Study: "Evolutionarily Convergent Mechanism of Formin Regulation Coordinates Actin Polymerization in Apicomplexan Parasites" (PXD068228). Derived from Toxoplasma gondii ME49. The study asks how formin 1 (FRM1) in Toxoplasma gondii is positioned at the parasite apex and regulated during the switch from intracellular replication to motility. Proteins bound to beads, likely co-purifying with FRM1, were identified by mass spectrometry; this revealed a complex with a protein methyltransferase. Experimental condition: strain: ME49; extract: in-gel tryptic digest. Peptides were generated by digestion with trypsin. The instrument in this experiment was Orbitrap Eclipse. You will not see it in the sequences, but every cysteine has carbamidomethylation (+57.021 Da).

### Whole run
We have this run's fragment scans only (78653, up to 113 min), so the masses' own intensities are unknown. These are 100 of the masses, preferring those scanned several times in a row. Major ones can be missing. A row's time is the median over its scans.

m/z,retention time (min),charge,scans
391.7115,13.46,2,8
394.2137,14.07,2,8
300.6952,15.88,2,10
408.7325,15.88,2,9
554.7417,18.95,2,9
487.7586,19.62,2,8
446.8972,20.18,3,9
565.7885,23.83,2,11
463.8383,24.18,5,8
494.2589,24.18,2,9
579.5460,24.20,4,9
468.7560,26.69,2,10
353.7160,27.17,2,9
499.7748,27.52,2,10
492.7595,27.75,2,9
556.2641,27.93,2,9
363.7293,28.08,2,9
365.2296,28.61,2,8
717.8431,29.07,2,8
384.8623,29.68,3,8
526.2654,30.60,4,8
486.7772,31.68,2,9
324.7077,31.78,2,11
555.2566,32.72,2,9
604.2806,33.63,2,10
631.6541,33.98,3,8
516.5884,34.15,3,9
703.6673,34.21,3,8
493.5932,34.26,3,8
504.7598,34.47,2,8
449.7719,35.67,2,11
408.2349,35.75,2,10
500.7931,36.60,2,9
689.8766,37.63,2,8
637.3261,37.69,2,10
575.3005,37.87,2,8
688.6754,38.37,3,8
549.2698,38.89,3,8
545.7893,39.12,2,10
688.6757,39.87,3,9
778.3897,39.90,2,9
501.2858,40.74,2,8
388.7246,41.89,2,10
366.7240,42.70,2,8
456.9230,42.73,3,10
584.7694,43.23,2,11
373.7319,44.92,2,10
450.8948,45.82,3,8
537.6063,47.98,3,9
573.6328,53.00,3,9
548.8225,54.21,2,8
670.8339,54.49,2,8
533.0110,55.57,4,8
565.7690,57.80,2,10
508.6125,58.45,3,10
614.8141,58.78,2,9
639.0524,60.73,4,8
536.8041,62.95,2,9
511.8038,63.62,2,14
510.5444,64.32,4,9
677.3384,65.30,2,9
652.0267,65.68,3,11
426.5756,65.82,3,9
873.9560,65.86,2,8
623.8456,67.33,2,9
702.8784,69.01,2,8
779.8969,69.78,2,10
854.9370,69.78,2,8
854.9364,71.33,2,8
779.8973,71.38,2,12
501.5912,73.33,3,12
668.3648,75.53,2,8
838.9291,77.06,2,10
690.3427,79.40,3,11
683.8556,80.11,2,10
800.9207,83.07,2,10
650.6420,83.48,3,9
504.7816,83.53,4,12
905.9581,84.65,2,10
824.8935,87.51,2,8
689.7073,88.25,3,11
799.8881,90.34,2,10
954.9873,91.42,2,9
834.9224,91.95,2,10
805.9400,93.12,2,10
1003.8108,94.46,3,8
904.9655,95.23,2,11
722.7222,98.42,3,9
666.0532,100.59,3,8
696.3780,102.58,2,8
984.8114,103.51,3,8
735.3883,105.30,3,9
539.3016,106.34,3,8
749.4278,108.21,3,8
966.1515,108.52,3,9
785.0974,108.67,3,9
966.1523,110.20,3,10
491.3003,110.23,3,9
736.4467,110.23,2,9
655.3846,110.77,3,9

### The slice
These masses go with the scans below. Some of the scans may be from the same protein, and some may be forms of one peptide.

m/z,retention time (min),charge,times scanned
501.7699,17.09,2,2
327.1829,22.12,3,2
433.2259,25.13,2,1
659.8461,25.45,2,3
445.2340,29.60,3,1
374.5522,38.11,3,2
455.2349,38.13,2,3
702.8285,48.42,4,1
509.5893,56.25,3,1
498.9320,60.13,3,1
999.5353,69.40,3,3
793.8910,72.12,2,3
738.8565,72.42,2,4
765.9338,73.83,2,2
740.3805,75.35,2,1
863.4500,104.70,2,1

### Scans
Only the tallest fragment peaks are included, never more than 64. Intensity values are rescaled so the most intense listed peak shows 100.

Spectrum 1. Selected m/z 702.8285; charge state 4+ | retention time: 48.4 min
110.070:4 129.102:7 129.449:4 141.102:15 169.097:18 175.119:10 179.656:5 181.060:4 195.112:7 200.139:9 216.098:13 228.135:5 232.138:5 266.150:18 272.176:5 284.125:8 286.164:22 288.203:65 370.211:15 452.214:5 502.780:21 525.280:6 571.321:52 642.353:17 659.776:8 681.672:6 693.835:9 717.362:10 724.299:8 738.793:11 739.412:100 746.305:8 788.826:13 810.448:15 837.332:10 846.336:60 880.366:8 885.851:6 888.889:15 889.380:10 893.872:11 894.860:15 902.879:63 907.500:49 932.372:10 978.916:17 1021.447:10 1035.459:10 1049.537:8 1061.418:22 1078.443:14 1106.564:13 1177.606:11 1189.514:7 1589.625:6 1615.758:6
Matched peaks: 175.119 y1 +R; 288.203 y2 +I; 571.321 y5 +PAD; 286.164 y5^2+; 642.353 y6 +A; 739.412 y7 +P; 370.211 y7^2+; 810.448 y8 +A; 907.500 y9 +P; 502.780 y10^2+ +P; 216.098 b2 +SQ; 746.305 b7; 932.372 b9 +GE; 1061.418 b10 +E; 1189.514 b11 +K; 659.776 b12^2+ +E; 724.299 b13^2+ +E; 788.826 b14^2+ +E; 846.336 b15^2+ +D; 902.879 b16^2+ +L; 1035.459 b19^2+ +PPA; 837.332 b15-H2O^2+; 893.872 b16-H2O^2+; 141.102 PA-CO internal; 169.097 PA internal; 195.112 PP internal; 266.150 PPA internal; 284.125 PAD internal; 452.214 PAPAD internal
Candidate: SQSGDRDGEEKEEEDLPPAPAPADIR, secure, 99%
Protein: RNA recognition motif-containing protein (TGME49_202770, A0A125YU00)

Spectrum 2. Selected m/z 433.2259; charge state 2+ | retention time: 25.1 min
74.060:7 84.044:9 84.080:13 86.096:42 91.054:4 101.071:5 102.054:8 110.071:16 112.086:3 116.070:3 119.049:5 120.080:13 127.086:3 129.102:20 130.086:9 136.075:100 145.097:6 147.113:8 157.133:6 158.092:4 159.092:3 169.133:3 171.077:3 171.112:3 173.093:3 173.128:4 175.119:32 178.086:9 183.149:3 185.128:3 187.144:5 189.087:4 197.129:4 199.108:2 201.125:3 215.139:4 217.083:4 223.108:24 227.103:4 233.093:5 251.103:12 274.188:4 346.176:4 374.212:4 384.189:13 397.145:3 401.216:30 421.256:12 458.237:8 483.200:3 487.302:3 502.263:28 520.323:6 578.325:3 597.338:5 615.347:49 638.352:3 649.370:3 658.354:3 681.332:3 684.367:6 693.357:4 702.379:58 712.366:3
Matched peaks: 175.119 y1 +R; 401.216 y3 +PE; 502.263 y4 +T; 615.347 y5 +L; 702.379 y6 +S; 251.103 b2 +YS; 158.092 y1-NH3; 384.189 y3-NH3; 597.338 y5-H2O; 684.367 y6-H2O; 233.093 b2-H2O; 346.176 b3-H2O; 223.108 a2; 171.112 TP-CO internal; 173.128 SL-CO internal; 187.144 LT-CO internal; 197.129 LT-H2O internal; 199.108 TP internal; 201.125 SL internal; 215.139 LT internal; 227.103 PE internal; 74.060 imm T; 84.044 imm E-H2O; 86.096 imm L/I; 102.054 imm E; 112.086 imm R-NH3; 136.075 imm Y
Candidate: YSLTPER, secure, 99%
Protein: Transmembrane protein (TGME49_262060, S8F4K5)

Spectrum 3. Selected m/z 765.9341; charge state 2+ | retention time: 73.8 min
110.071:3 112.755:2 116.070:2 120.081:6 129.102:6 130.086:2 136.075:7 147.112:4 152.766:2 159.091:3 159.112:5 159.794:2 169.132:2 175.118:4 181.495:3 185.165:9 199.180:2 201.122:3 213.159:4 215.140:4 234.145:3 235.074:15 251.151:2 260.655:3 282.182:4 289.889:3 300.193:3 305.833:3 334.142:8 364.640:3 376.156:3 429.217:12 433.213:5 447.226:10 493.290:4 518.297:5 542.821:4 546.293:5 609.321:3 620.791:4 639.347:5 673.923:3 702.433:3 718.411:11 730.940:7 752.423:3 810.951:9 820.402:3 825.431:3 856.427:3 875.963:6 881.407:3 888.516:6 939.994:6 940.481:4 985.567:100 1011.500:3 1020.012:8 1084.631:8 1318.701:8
Matched peaks: 147.112 y1 +K; 234.145 y2 +S; 718.411 y7; 888.516 y9 +GI; 985.567 y10 +P; 493.290 y10^2+; 1084.631 y11 +V; 542.821 y11^2+; 1318.701 y13 +SM[+15.9949]; 213.159 b2 +VI; 300.193 b3 +S; 447.226 b4 +M[+15.9949]; 546.293 b5 +V; 129.102 y1-H2O; 130.086 y1-NH3; 282.182 b3-H2O; 429.217 b4-H2O; 185.165 a2; 518.297 a5; 201.122 IS internal; 235.074 SM[+15.9949] internal; 334.142 SM[+15.9949]V internal
Candidate: VISM[+15.9949]VPGIGSNLISK, secure, 99%
Protein: signal-recognition-particle GTPase (TGME49_313100, A0A125YIZ8)

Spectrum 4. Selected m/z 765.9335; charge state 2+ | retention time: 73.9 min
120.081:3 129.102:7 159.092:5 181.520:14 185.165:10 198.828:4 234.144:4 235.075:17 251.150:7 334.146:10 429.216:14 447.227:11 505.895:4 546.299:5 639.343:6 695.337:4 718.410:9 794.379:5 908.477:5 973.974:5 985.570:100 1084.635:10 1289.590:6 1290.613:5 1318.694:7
Same precursor as scan 3 and at about the same time. The peaks in common include scan 3's b4, b5, y2, y7, y10, y11 and y13.
Matched peaks: 234.144 y2 +SK; 718.410 y7; 985.570 y10 +PGI; 1084.635 y11 +V; 1318.694 y13 +SM[+15.9949]; 447.227 b4; 546.299 b5 +V; 129.102 y1-H2O; 429.216 b4-H2O; 185.165 a2; 235.075 SM[+15.9949] internal
Candidate: VISM[+15.9949]VPGIGSNLISK, probable, 90%
Protein: signal-recognition-particle GTPase (TGME49_313100, A0A125YIZ8)

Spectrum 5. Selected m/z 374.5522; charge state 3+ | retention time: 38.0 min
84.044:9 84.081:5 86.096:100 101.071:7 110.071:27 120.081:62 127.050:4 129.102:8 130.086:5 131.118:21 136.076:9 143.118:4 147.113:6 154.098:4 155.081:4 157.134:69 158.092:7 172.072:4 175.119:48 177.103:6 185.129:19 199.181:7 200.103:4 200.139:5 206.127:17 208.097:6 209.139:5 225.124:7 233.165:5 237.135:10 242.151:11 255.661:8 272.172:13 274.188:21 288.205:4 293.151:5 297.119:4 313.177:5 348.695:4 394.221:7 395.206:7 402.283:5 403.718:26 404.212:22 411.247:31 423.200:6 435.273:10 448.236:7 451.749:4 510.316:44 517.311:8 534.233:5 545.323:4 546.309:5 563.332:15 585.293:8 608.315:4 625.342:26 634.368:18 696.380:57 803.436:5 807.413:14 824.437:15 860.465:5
Matched peaks: 175.119 y1 +R; 274.188 y2 +V; 411.247 y3 +H; 206.127 y3^2+; 510.316 y4 +V; 255.661 y4^2+; 625.342 y5 +D; 313.177 y5^2+; 696.380 y6 +A; 348.695 y6^2+; 824.437 y7 +Q; 185.129 b2 +AL; 158.092 y1-NH3; 394.221 y3-NH3; 608.315 y5-NH3; 807.413 y7-NH3; 403.718 y7-H2O^2+; 404.212 y7-NH3^2+; 157.134 a2; 200.103 QA internal; 209.139 VH-CO internal; 237.135 VH internal; 242.151 LQ internal; 423.200 ADVH internal; 84.044 imm Q-NH3; 86.096 imm L/I; 101.071 imm Q; 110.071 imm H
Candidate: ALLQADVHVR, secure, 99%
Protein: signal-recognition-particle GTPase (TGME49_313100, A0A125YIZ8)

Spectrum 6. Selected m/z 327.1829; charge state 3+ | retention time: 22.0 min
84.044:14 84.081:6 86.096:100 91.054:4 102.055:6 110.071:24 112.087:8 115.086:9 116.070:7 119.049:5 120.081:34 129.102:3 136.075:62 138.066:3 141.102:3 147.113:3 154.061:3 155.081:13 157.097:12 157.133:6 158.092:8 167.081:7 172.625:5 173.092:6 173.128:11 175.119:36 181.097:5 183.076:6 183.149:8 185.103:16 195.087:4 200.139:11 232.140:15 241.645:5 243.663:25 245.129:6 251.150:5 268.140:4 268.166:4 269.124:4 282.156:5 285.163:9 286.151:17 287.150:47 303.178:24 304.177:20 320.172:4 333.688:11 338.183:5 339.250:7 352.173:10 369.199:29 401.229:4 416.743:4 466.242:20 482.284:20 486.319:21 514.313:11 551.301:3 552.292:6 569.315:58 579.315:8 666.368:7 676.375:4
Matched peaks: 175.119 y1 +R; 232.140 y2 +G; 369.199 y3 +H; 185.103 y3^2+; 482.284 y4 +L; 241.645 y4^2+; 569.315 y5 +S; 285.163 y5^2+; 666.368 y6 +P; 333.688 y6^2+; 158.092 y1-NH3; 352.173 y3-NH3; 551.301 y5-H2O; 552.292 y5-NH3; 416.743 y8-H2O^2+; 183.076 b2-H2O; 102.055 a1; 173.092 a2; 195.087 HG internal; 251.150 LH internal; 320.172 SLH-H2O internal; 338.183 SLH internal; 84.044 imm E-H2O; 86.096 imm L/I; 110.071 imm H; 112.087 imm R-NH3
Candidate: EAIPSLHGR, secure, 99%
Protein: RNA recognition motif-containing protein (TGME49_202770, A0A125YU00)
Further peaks fit a co-eluting peptide: FRPLYQR (3+), giving 303.178 y2; 304.177 b2; 401.229 b3; 466.242 y3; 514.313 b4; 676.375 y5

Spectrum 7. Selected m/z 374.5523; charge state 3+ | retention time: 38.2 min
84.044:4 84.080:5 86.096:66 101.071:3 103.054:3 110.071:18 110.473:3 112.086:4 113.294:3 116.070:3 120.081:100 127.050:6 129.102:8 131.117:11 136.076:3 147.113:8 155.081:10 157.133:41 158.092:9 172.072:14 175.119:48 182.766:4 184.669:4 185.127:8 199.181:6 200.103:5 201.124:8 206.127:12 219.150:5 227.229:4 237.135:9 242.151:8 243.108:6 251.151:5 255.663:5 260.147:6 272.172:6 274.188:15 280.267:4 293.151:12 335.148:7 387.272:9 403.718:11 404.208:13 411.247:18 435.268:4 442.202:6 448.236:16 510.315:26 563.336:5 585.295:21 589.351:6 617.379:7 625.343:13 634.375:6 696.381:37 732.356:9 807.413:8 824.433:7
The same precursor as scan 5 and at about the same time. The peaks in common include that scan's y2, y3, y3^2+, y4, y4^2+, y5, y6 and y7.
Matched peaks: 175.119 y1 +R; 274.188 y2 +V; 411.247 y3 +H; 206.127 y3^2+; 510.315 y4 +V; 255.663 y4^2+; 625.343 y5 +D; 696.381 y6 +A; 824.433 y7 +Q; 185.127 b2 +AL; 158.092 y1-NH3; 807.413 y7-NH3; 403.718 y7-H2O^2+; 404.208 y7-NH3^2+; 157.133 a2; 200.103 QA internal; 237.135 VH internal; 242.151 LQ internal; 84.044 imm Q-NH3; 86.096 imm L/I; 101.071 imm Q; 110.071 imm H; 112.086 imm R-NH3
Candidate: ALLQADVHVR, secure, 99%
Protein: signal-recognition-particle GTPase (TGME49_313100, A0A125YIZ8)

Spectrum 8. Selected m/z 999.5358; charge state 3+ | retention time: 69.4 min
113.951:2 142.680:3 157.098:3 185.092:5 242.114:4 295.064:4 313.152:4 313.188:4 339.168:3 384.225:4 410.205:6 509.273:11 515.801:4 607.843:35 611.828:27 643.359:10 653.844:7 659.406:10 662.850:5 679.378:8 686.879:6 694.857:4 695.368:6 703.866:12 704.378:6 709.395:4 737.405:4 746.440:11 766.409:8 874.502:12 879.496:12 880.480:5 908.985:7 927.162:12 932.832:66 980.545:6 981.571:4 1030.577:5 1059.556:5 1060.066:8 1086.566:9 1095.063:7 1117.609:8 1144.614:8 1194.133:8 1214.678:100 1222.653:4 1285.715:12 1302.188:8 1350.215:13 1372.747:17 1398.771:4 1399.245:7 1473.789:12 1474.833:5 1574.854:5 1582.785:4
Matched peaks: 1285.715 y12; 643.359 y12^2+; 703.866 b14^2+; 679.378 y6-H2O; 1194.133 y23-H2O^2+; 1222.653 y24-H2O^2+; 1117.609 b11-CH4SO; 694.857 b14-H2O^2+
Candidate: NIPPLGQGM[+15.9949]RTGPAAYAPLPPSPPQTVPR, outside chance, 30%; alternatively PSSPRPTPPPLPRPMSPIRTGKEIMEK, outside chance, 20%
Protein: Uncharacterized protein (TGME49_266150, S8GGT7), if the peptide is right

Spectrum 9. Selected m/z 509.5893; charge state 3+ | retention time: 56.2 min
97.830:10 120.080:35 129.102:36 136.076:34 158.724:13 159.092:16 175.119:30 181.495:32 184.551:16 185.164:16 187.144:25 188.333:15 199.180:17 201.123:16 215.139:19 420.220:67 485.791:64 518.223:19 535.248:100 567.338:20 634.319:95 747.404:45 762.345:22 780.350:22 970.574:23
Matched peaks: 175.119 y1 +R; 420.220 y4 +TSG; 535.248 y5 +D; 634.319 y6 +V; 747.404 y7 +I; 780.350 b6; 518.223 b4-H2O; 762.345 b6-H2O; 136.076 imm Y
Candidate: EKYDMIIVDTSGR, probable, 90%
Protein: signal-recognition-particle GTPase (TGME49_313100, A0A125YIZ8)

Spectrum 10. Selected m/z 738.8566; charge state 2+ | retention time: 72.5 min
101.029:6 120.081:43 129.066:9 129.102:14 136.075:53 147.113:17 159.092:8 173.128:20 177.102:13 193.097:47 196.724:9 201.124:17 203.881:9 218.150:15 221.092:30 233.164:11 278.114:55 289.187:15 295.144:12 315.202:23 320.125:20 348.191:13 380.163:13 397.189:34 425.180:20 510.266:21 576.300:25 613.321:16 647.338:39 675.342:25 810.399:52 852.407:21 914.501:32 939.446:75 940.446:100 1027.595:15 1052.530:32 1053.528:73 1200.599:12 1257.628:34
Matched peaks: 147.113 y1 +K; 218.150 y2 +A; 289.187 y3 +A; 576.300 y6 +TAD; 647.338 y7 +A; 810.399 y8 +Y; 939.446 y9 +E; 1052.530 y10 +I; 221.092 b2 +GY; 278.114 b3 +G; 425.180 b4 +F; 129.102 y1-H2O; 201.124 y2-NH3; 397.189 y8-NH3^2+; 193.097 a2; 120.081 imm F; 136.075 imm Y
Candidate: GYGFIEYATADAAK, secure, 99%
Protein: RNA recognition motif-containing protein (TGME49_202770, A0A125YU00)

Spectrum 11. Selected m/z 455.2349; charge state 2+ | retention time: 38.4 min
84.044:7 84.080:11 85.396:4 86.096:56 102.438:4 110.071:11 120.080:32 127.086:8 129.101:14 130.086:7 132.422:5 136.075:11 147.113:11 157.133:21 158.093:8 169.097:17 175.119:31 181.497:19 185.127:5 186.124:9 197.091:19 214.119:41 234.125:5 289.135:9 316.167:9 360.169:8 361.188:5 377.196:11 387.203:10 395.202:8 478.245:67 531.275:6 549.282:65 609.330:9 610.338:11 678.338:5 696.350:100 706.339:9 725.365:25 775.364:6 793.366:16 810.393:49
Matched peaks: 175.119 y1 +R; 377.196 y3 +AM; 478.245 y4 +T; 549.282 y5 +A; 696.350 y6 +F; 810.393 y7 +N; 214.119 b2 +VN; 361.188 b3 +F; 158.093 y1-NH3; 289.135 y2-NH3; 360.169 y3-NH3; 531.275 y5-H2O; 678.338 y6-H2O; 793.366 y7-NH3; 197.091 b2-NH3; 186.124 a2; 120.080 imm F
Candidate: VNFATAMR, secure, 99%
Protein: RNA recognition motif-containing protein (TGME49_202770, A0A125YU00)

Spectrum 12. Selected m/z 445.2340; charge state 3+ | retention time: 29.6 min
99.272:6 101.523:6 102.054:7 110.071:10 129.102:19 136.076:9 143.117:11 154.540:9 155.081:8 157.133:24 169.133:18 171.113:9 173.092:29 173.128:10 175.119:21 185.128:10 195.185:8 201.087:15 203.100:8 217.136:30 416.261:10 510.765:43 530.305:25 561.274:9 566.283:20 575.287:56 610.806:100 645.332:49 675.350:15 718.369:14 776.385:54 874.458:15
Matched peaks: 175.119 y1 +R; 510.765 y8^2+; 575.287 y9^2+ +E; 610.806 y10^2+ +A; 185.128 b2 +IA; 718.369 y5-NH3; 874.458 y7-NH3; 566.283 y9-H2O^2+; 157.133 a2; 173.092 AE-CO internal; 201.087 AE internal; 561.274 EQFR internal; 102.054 imm E
Candidate: IAEEGVEQFRR, probable, 90%
Protein: signal-recognition-particle GTPase (TGME49_313100, A0A125YIZ8)

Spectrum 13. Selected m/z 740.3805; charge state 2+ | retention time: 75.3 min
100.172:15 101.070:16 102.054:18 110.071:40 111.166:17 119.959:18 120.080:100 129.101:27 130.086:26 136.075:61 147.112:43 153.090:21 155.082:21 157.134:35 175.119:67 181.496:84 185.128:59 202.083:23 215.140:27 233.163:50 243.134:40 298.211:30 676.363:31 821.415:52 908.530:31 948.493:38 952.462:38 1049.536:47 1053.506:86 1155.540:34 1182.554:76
Matched peaks: 147.112 y1 +K; 821.415 y8; 952.462 y9 +M; 1053.506 y10 +T; 1182.554 y11 +E; 185.128 b2 +LA; 298.211 b3 +I; 129.101 y1-H2O; 130.086 y1-NH3; 157.134 a2; 215.140 IE-CO internal; 243.134 IE internal; 102.054 imm E; 120.080 imm F
Candidate: LAIETMNGFEVAGK, probable, 90%
Protein: RNA recognition motif-containing protein (TGME49_202770, A0A125YU00)

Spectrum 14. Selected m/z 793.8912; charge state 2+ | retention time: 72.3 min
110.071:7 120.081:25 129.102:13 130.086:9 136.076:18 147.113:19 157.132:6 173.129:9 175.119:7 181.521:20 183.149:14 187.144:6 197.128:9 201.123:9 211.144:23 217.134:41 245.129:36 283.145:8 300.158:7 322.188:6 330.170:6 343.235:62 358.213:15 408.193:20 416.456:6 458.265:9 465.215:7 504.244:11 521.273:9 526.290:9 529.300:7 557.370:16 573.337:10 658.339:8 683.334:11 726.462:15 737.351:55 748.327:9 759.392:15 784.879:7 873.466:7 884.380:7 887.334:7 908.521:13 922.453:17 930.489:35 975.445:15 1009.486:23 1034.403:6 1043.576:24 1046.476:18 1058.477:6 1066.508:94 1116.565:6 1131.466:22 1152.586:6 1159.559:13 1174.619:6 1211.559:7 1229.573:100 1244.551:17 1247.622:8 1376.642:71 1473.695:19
Matched peaks: 147.113 y1 +K; 343.235 y3 +PV; 458.265 y4 +D; 529.300 y5 +A; 658.339 y6 +E; 759.392 y7 +T; 922.453 y8 +Y; 1009.486 y9 +S; 1066.508 y10 +G; 1229.573 y11 +Y; 1376.642 y12 +F; 1473.695 y13 +P; 737.351 y13^2+; 211.144 b2 +IP; 358.213 b3 +F; 521.273 b4 +Y; 1058.477 b9; 1244.551 b11 +AD; 129.102 y1-H2O; 130.086 y1-NH3; 1211.559 y11-H2O; 183.149 a2; 197.128 PV internal; 217.134 PF-CO internal; 245.129 PF internal; 408.193 PFY internal; 465.215 PFYG internal; 120.081 imm F; 136.076 imm Y
Candidate: IPFYGSYTEADPVK, secure, 99%
Protein: signal-recognition-particle GTPase (TGME49_313100, A0A125YIZ8)

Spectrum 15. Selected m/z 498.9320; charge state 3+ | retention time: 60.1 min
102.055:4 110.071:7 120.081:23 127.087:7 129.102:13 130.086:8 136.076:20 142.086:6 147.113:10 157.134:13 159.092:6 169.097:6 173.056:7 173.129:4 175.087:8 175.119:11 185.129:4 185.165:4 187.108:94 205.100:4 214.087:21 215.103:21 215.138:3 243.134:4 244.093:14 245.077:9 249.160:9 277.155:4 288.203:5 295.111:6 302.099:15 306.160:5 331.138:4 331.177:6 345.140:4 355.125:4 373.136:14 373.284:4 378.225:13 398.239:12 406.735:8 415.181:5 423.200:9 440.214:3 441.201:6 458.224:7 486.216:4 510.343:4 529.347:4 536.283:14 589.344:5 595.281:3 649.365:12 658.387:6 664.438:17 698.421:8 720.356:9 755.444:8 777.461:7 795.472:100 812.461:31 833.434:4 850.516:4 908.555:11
Matched peaks: 147.113 y1 +K; 373.284 y3 +LL; 510.343 y4 +H; 698.421 y6 +ST; 795.472 y7 +P; 398.239 y7^2+; 908.555 y8 +L; 215.103 b2 +DV; 129.102 y1-H2O; 130.086 y1-NH3; 777.461 y7-H2O; 187.108 a2; 244.093 AGD internal; 302.099 GDE internal; 373.136 AGDE internal; 415.181 GDEL internal; 423.200 PSTH internal; 536.283 PSTHL internal; 649.365 PSTHLL internal; 102.055 imm E; 110.071 imm H
Candidate: DVAGDELPSTHLLK, secure, 99%
Protein: Transmembrane protein (TGME49_262060, S8F4K5)

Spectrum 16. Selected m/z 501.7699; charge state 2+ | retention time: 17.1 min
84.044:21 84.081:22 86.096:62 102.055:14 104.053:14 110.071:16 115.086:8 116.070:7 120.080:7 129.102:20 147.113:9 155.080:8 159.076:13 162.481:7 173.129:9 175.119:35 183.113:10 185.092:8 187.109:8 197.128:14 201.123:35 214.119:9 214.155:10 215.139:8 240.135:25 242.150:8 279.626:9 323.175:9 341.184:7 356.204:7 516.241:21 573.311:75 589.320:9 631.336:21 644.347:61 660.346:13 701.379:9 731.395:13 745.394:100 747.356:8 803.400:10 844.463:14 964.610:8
Matched peaks: 175.119 y1 +R; 573.311 y5; 644.347 y6 +A; 745.394 y7 +T; 844.463 y8 +V; 159.076 b2 +AS; 240.135 b3-H2O; 341.184 b4-H2O; 173.129 VT-CO internal; 183.113 VT-H2O internal; 187.109 SV internal; 201.123 VT internal; 242.150 AGI internal; 86.096 imm L/I
Candidate: ASVTAGINNR, secure, 99%
Protein: signal-recognition-particle GTPase (TGME49_313100, A0A125YIZ8)

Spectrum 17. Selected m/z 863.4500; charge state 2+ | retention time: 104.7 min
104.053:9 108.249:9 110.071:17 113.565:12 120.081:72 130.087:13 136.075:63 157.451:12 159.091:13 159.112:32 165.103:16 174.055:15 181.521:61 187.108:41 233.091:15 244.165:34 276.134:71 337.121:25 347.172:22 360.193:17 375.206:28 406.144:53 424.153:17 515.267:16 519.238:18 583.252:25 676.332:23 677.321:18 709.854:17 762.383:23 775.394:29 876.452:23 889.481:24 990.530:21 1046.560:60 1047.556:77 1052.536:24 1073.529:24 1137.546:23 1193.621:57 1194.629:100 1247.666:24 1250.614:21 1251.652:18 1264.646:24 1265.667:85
Matched peaks: 244.165 y2 +PK; 375.206 y3 +M; 676.332 y6 +SVD; 775.394 y7 +V; 1046.560 y10 +GTI; 1193.621 y11 +F; 187.108 b2 +SV; 130.087 y1-NH3; 159.112 a2; 276.134 AFG internal; 347.172 FQA internal; 104.053 imm M; 120.081 imm F; 1047.556 y10 isotope
Candidate: SVFQAFGTIVSVDMPK, secure, 99%
Protein: RNA recognition motif-containing protein (TGME49_202770, A0A125YU00)

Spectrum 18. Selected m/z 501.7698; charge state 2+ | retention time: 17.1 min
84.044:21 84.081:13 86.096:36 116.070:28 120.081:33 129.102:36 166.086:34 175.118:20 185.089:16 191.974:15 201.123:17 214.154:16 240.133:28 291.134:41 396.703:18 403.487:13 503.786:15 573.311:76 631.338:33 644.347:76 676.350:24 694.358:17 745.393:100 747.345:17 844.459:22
The same precursor as scan 16 and at about the same time. Recurring here: scan 16's y1, y5, y6, y7 and y8.
Matched peaks: 175.118 y1 +R; 573.311 y5; 644.347 y6 +A; 745.393 y7 +T; 844.459 y8 +V; 240.133 b3-H2O; 201.123 VT internal; 86.096 imm L/I
Candidate: ASVTAGINNR, secure, 99%
Protein: signal-recognition-particle GTPase (TGME49_313100, A0A125YIZ8)

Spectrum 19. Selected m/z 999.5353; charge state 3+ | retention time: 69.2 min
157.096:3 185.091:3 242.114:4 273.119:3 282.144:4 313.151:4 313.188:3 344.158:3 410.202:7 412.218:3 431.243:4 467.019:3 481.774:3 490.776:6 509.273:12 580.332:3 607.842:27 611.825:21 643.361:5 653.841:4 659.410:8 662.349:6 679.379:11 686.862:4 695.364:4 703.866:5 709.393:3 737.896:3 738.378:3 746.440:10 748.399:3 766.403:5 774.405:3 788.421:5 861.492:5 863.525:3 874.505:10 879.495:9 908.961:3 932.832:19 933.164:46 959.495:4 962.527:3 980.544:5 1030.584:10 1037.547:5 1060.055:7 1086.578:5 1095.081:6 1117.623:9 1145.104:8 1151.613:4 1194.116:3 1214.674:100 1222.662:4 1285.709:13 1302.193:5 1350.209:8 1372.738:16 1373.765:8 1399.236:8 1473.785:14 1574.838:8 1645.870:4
Matched peaks: 1285.709 y12; 643.361 y12^2+; 703.866 b14^2+; 679.379 y6-H2O; 1194.116 y23-H2O^2+; 695.364 b14-NH3^2+
Candidate: NIPPLGQGM[+15.9949]RTGPAAYAPLPPSPPQTVPR, outside chance, 25%
Protein: Uncharacterized protein (TGME49_266150, S8GGT7), if the peptide is right

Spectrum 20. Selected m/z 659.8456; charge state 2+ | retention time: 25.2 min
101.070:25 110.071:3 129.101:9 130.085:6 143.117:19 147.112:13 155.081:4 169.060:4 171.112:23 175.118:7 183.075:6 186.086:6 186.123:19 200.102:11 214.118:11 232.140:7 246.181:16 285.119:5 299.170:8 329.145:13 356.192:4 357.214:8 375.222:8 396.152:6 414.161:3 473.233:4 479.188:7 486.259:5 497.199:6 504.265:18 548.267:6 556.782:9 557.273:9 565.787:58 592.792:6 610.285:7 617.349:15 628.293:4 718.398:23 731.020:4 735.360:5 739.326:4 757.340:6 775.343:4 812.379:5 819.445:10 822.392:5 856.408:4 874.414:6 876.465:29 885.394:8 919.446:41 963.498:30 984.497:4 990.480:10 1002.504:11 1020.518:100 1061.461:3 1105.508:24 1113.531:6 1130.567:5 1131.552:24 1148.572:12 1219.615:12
Matched peaks: 147.112 y1 +K; 246.181 y2 +V; 375.222 y3 +E; 504.265 y4 +E; 617.349 y5 +L; 718.398 y6 +T; 819.445 y7 +T; 876.465 y8 +G; 963.498 y9 +S; 1020.518 y10 +G; 1148.572 y11 +Q; 1219.615 y12 +A; 171.112 b2 +VA; 299.170 b3 +Q; 356.192 b4 +G; 129.101 y1-H2O; 130.085 y1-NH3; 357.214 y3-H2O; 486.259 y4-H2O; 1002.504 y10-H2O; 1130.567 y11-H2O; 1131.552 y11-NH3; 565.787 y11-H2O^2+; 143.117 a2; 186.086 QG internal; 200.102 AQ internal; 101.070 imm Q
Candidate: VAQGSGTTLEEVK, secure, 99%
Protein: signal-recognition-particle GTPase (TGME49_313100, A0A125YIZ8)

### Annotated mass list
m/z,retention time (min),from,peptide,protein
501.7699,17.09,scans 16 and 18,ASVTAGINNR,signal-recognition-particle GTPase (A0A125YIZ8)
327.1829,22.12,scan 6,EAIPSLHGR,RNA recognition motif-containing protein (A0A125YU00)
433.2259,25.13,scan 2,YSLTPER,Transmembrane protein (S8F4K5)
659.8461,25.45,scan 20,VAQGSGTTLEEVK,signal-recognition-particle GTPase (A0A125YIZ8)
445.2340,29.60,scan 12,IAEEGVEQFRR,signal-recognition-particle GTPase (A0A125YIZ8)
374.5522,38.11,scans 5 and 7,ALLQADVHVR,signal-recognition-particle GTPase (A0A125YIZ8)
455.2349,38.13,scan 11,VNFATAMR,RNA recognition motif-containing protein (A0A125YU00)
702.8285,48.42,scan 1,SQSGDRDGEEKEEEDLPPAPAPADIR,RNA recognition motif-containing protein (A0A125YU00)
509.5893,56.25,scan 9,EKYDMIIVDTSGR,signal-recognition-particle GTPase (A0A125YIZ8)
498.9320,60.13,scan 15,DVAGDELPSTHLLK,Transmembrane protein (S8F4K5)
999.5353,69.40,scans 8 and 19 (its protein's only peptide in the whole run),NIPPLGQGM[+15.9949]RTGPAAYAPLPPSPPQTVPR (only a guess),"Uncharacterized protein (S8GGT7), if the peptide is right (rests on one peptide)"
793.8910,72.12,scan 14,IPFYGSYTEADPVK,signal-recognition-particle GTPase (A0A125YIZ8)
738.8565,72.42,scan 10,GYGFIEYATADAAK,RNA recognition motif-containing protein (A0A125YU00)
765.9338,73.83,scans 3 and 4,VISM[+15.9949]VPGIGSNLISK,signal-recognition-particle GTPase (A0A125YIZ8)
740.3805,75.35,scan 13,LAIETMNGFEVAGK,RNA recognition motif-containing protein (A0A125YU00)
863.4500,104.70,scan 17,SVFQAFGTIVSVDMPK,RNA recognition motif-containing protein (A0A125YU00)

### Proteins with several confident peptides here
- Scans 1, 6, 10, 11, 13 and 17: 6 peptides of RNA recognition motif-containing protein (TGME49_202770, A0A125YU00). These scans cover residues 93-108, 292-319, 323-330, 416-441 and 500-508 of its 532 residues.
- Scans 2 and 15: 2 peptides of Transmembrane protein (TGME49_262060, S8F4K5). These scans cover residues 258-271 and 884-890 of its 941 residues.
- Scans 3, 4, 5, 7, 9, 12, 14, 16, 18 and 20: 7 peptides of signal-recognition-particle GTPase (TGME49_313100, A0A125YIZ8). These scans cover residues 38-47, 54-63, 229-266, 421-435 and 474-486 of its 582 residues.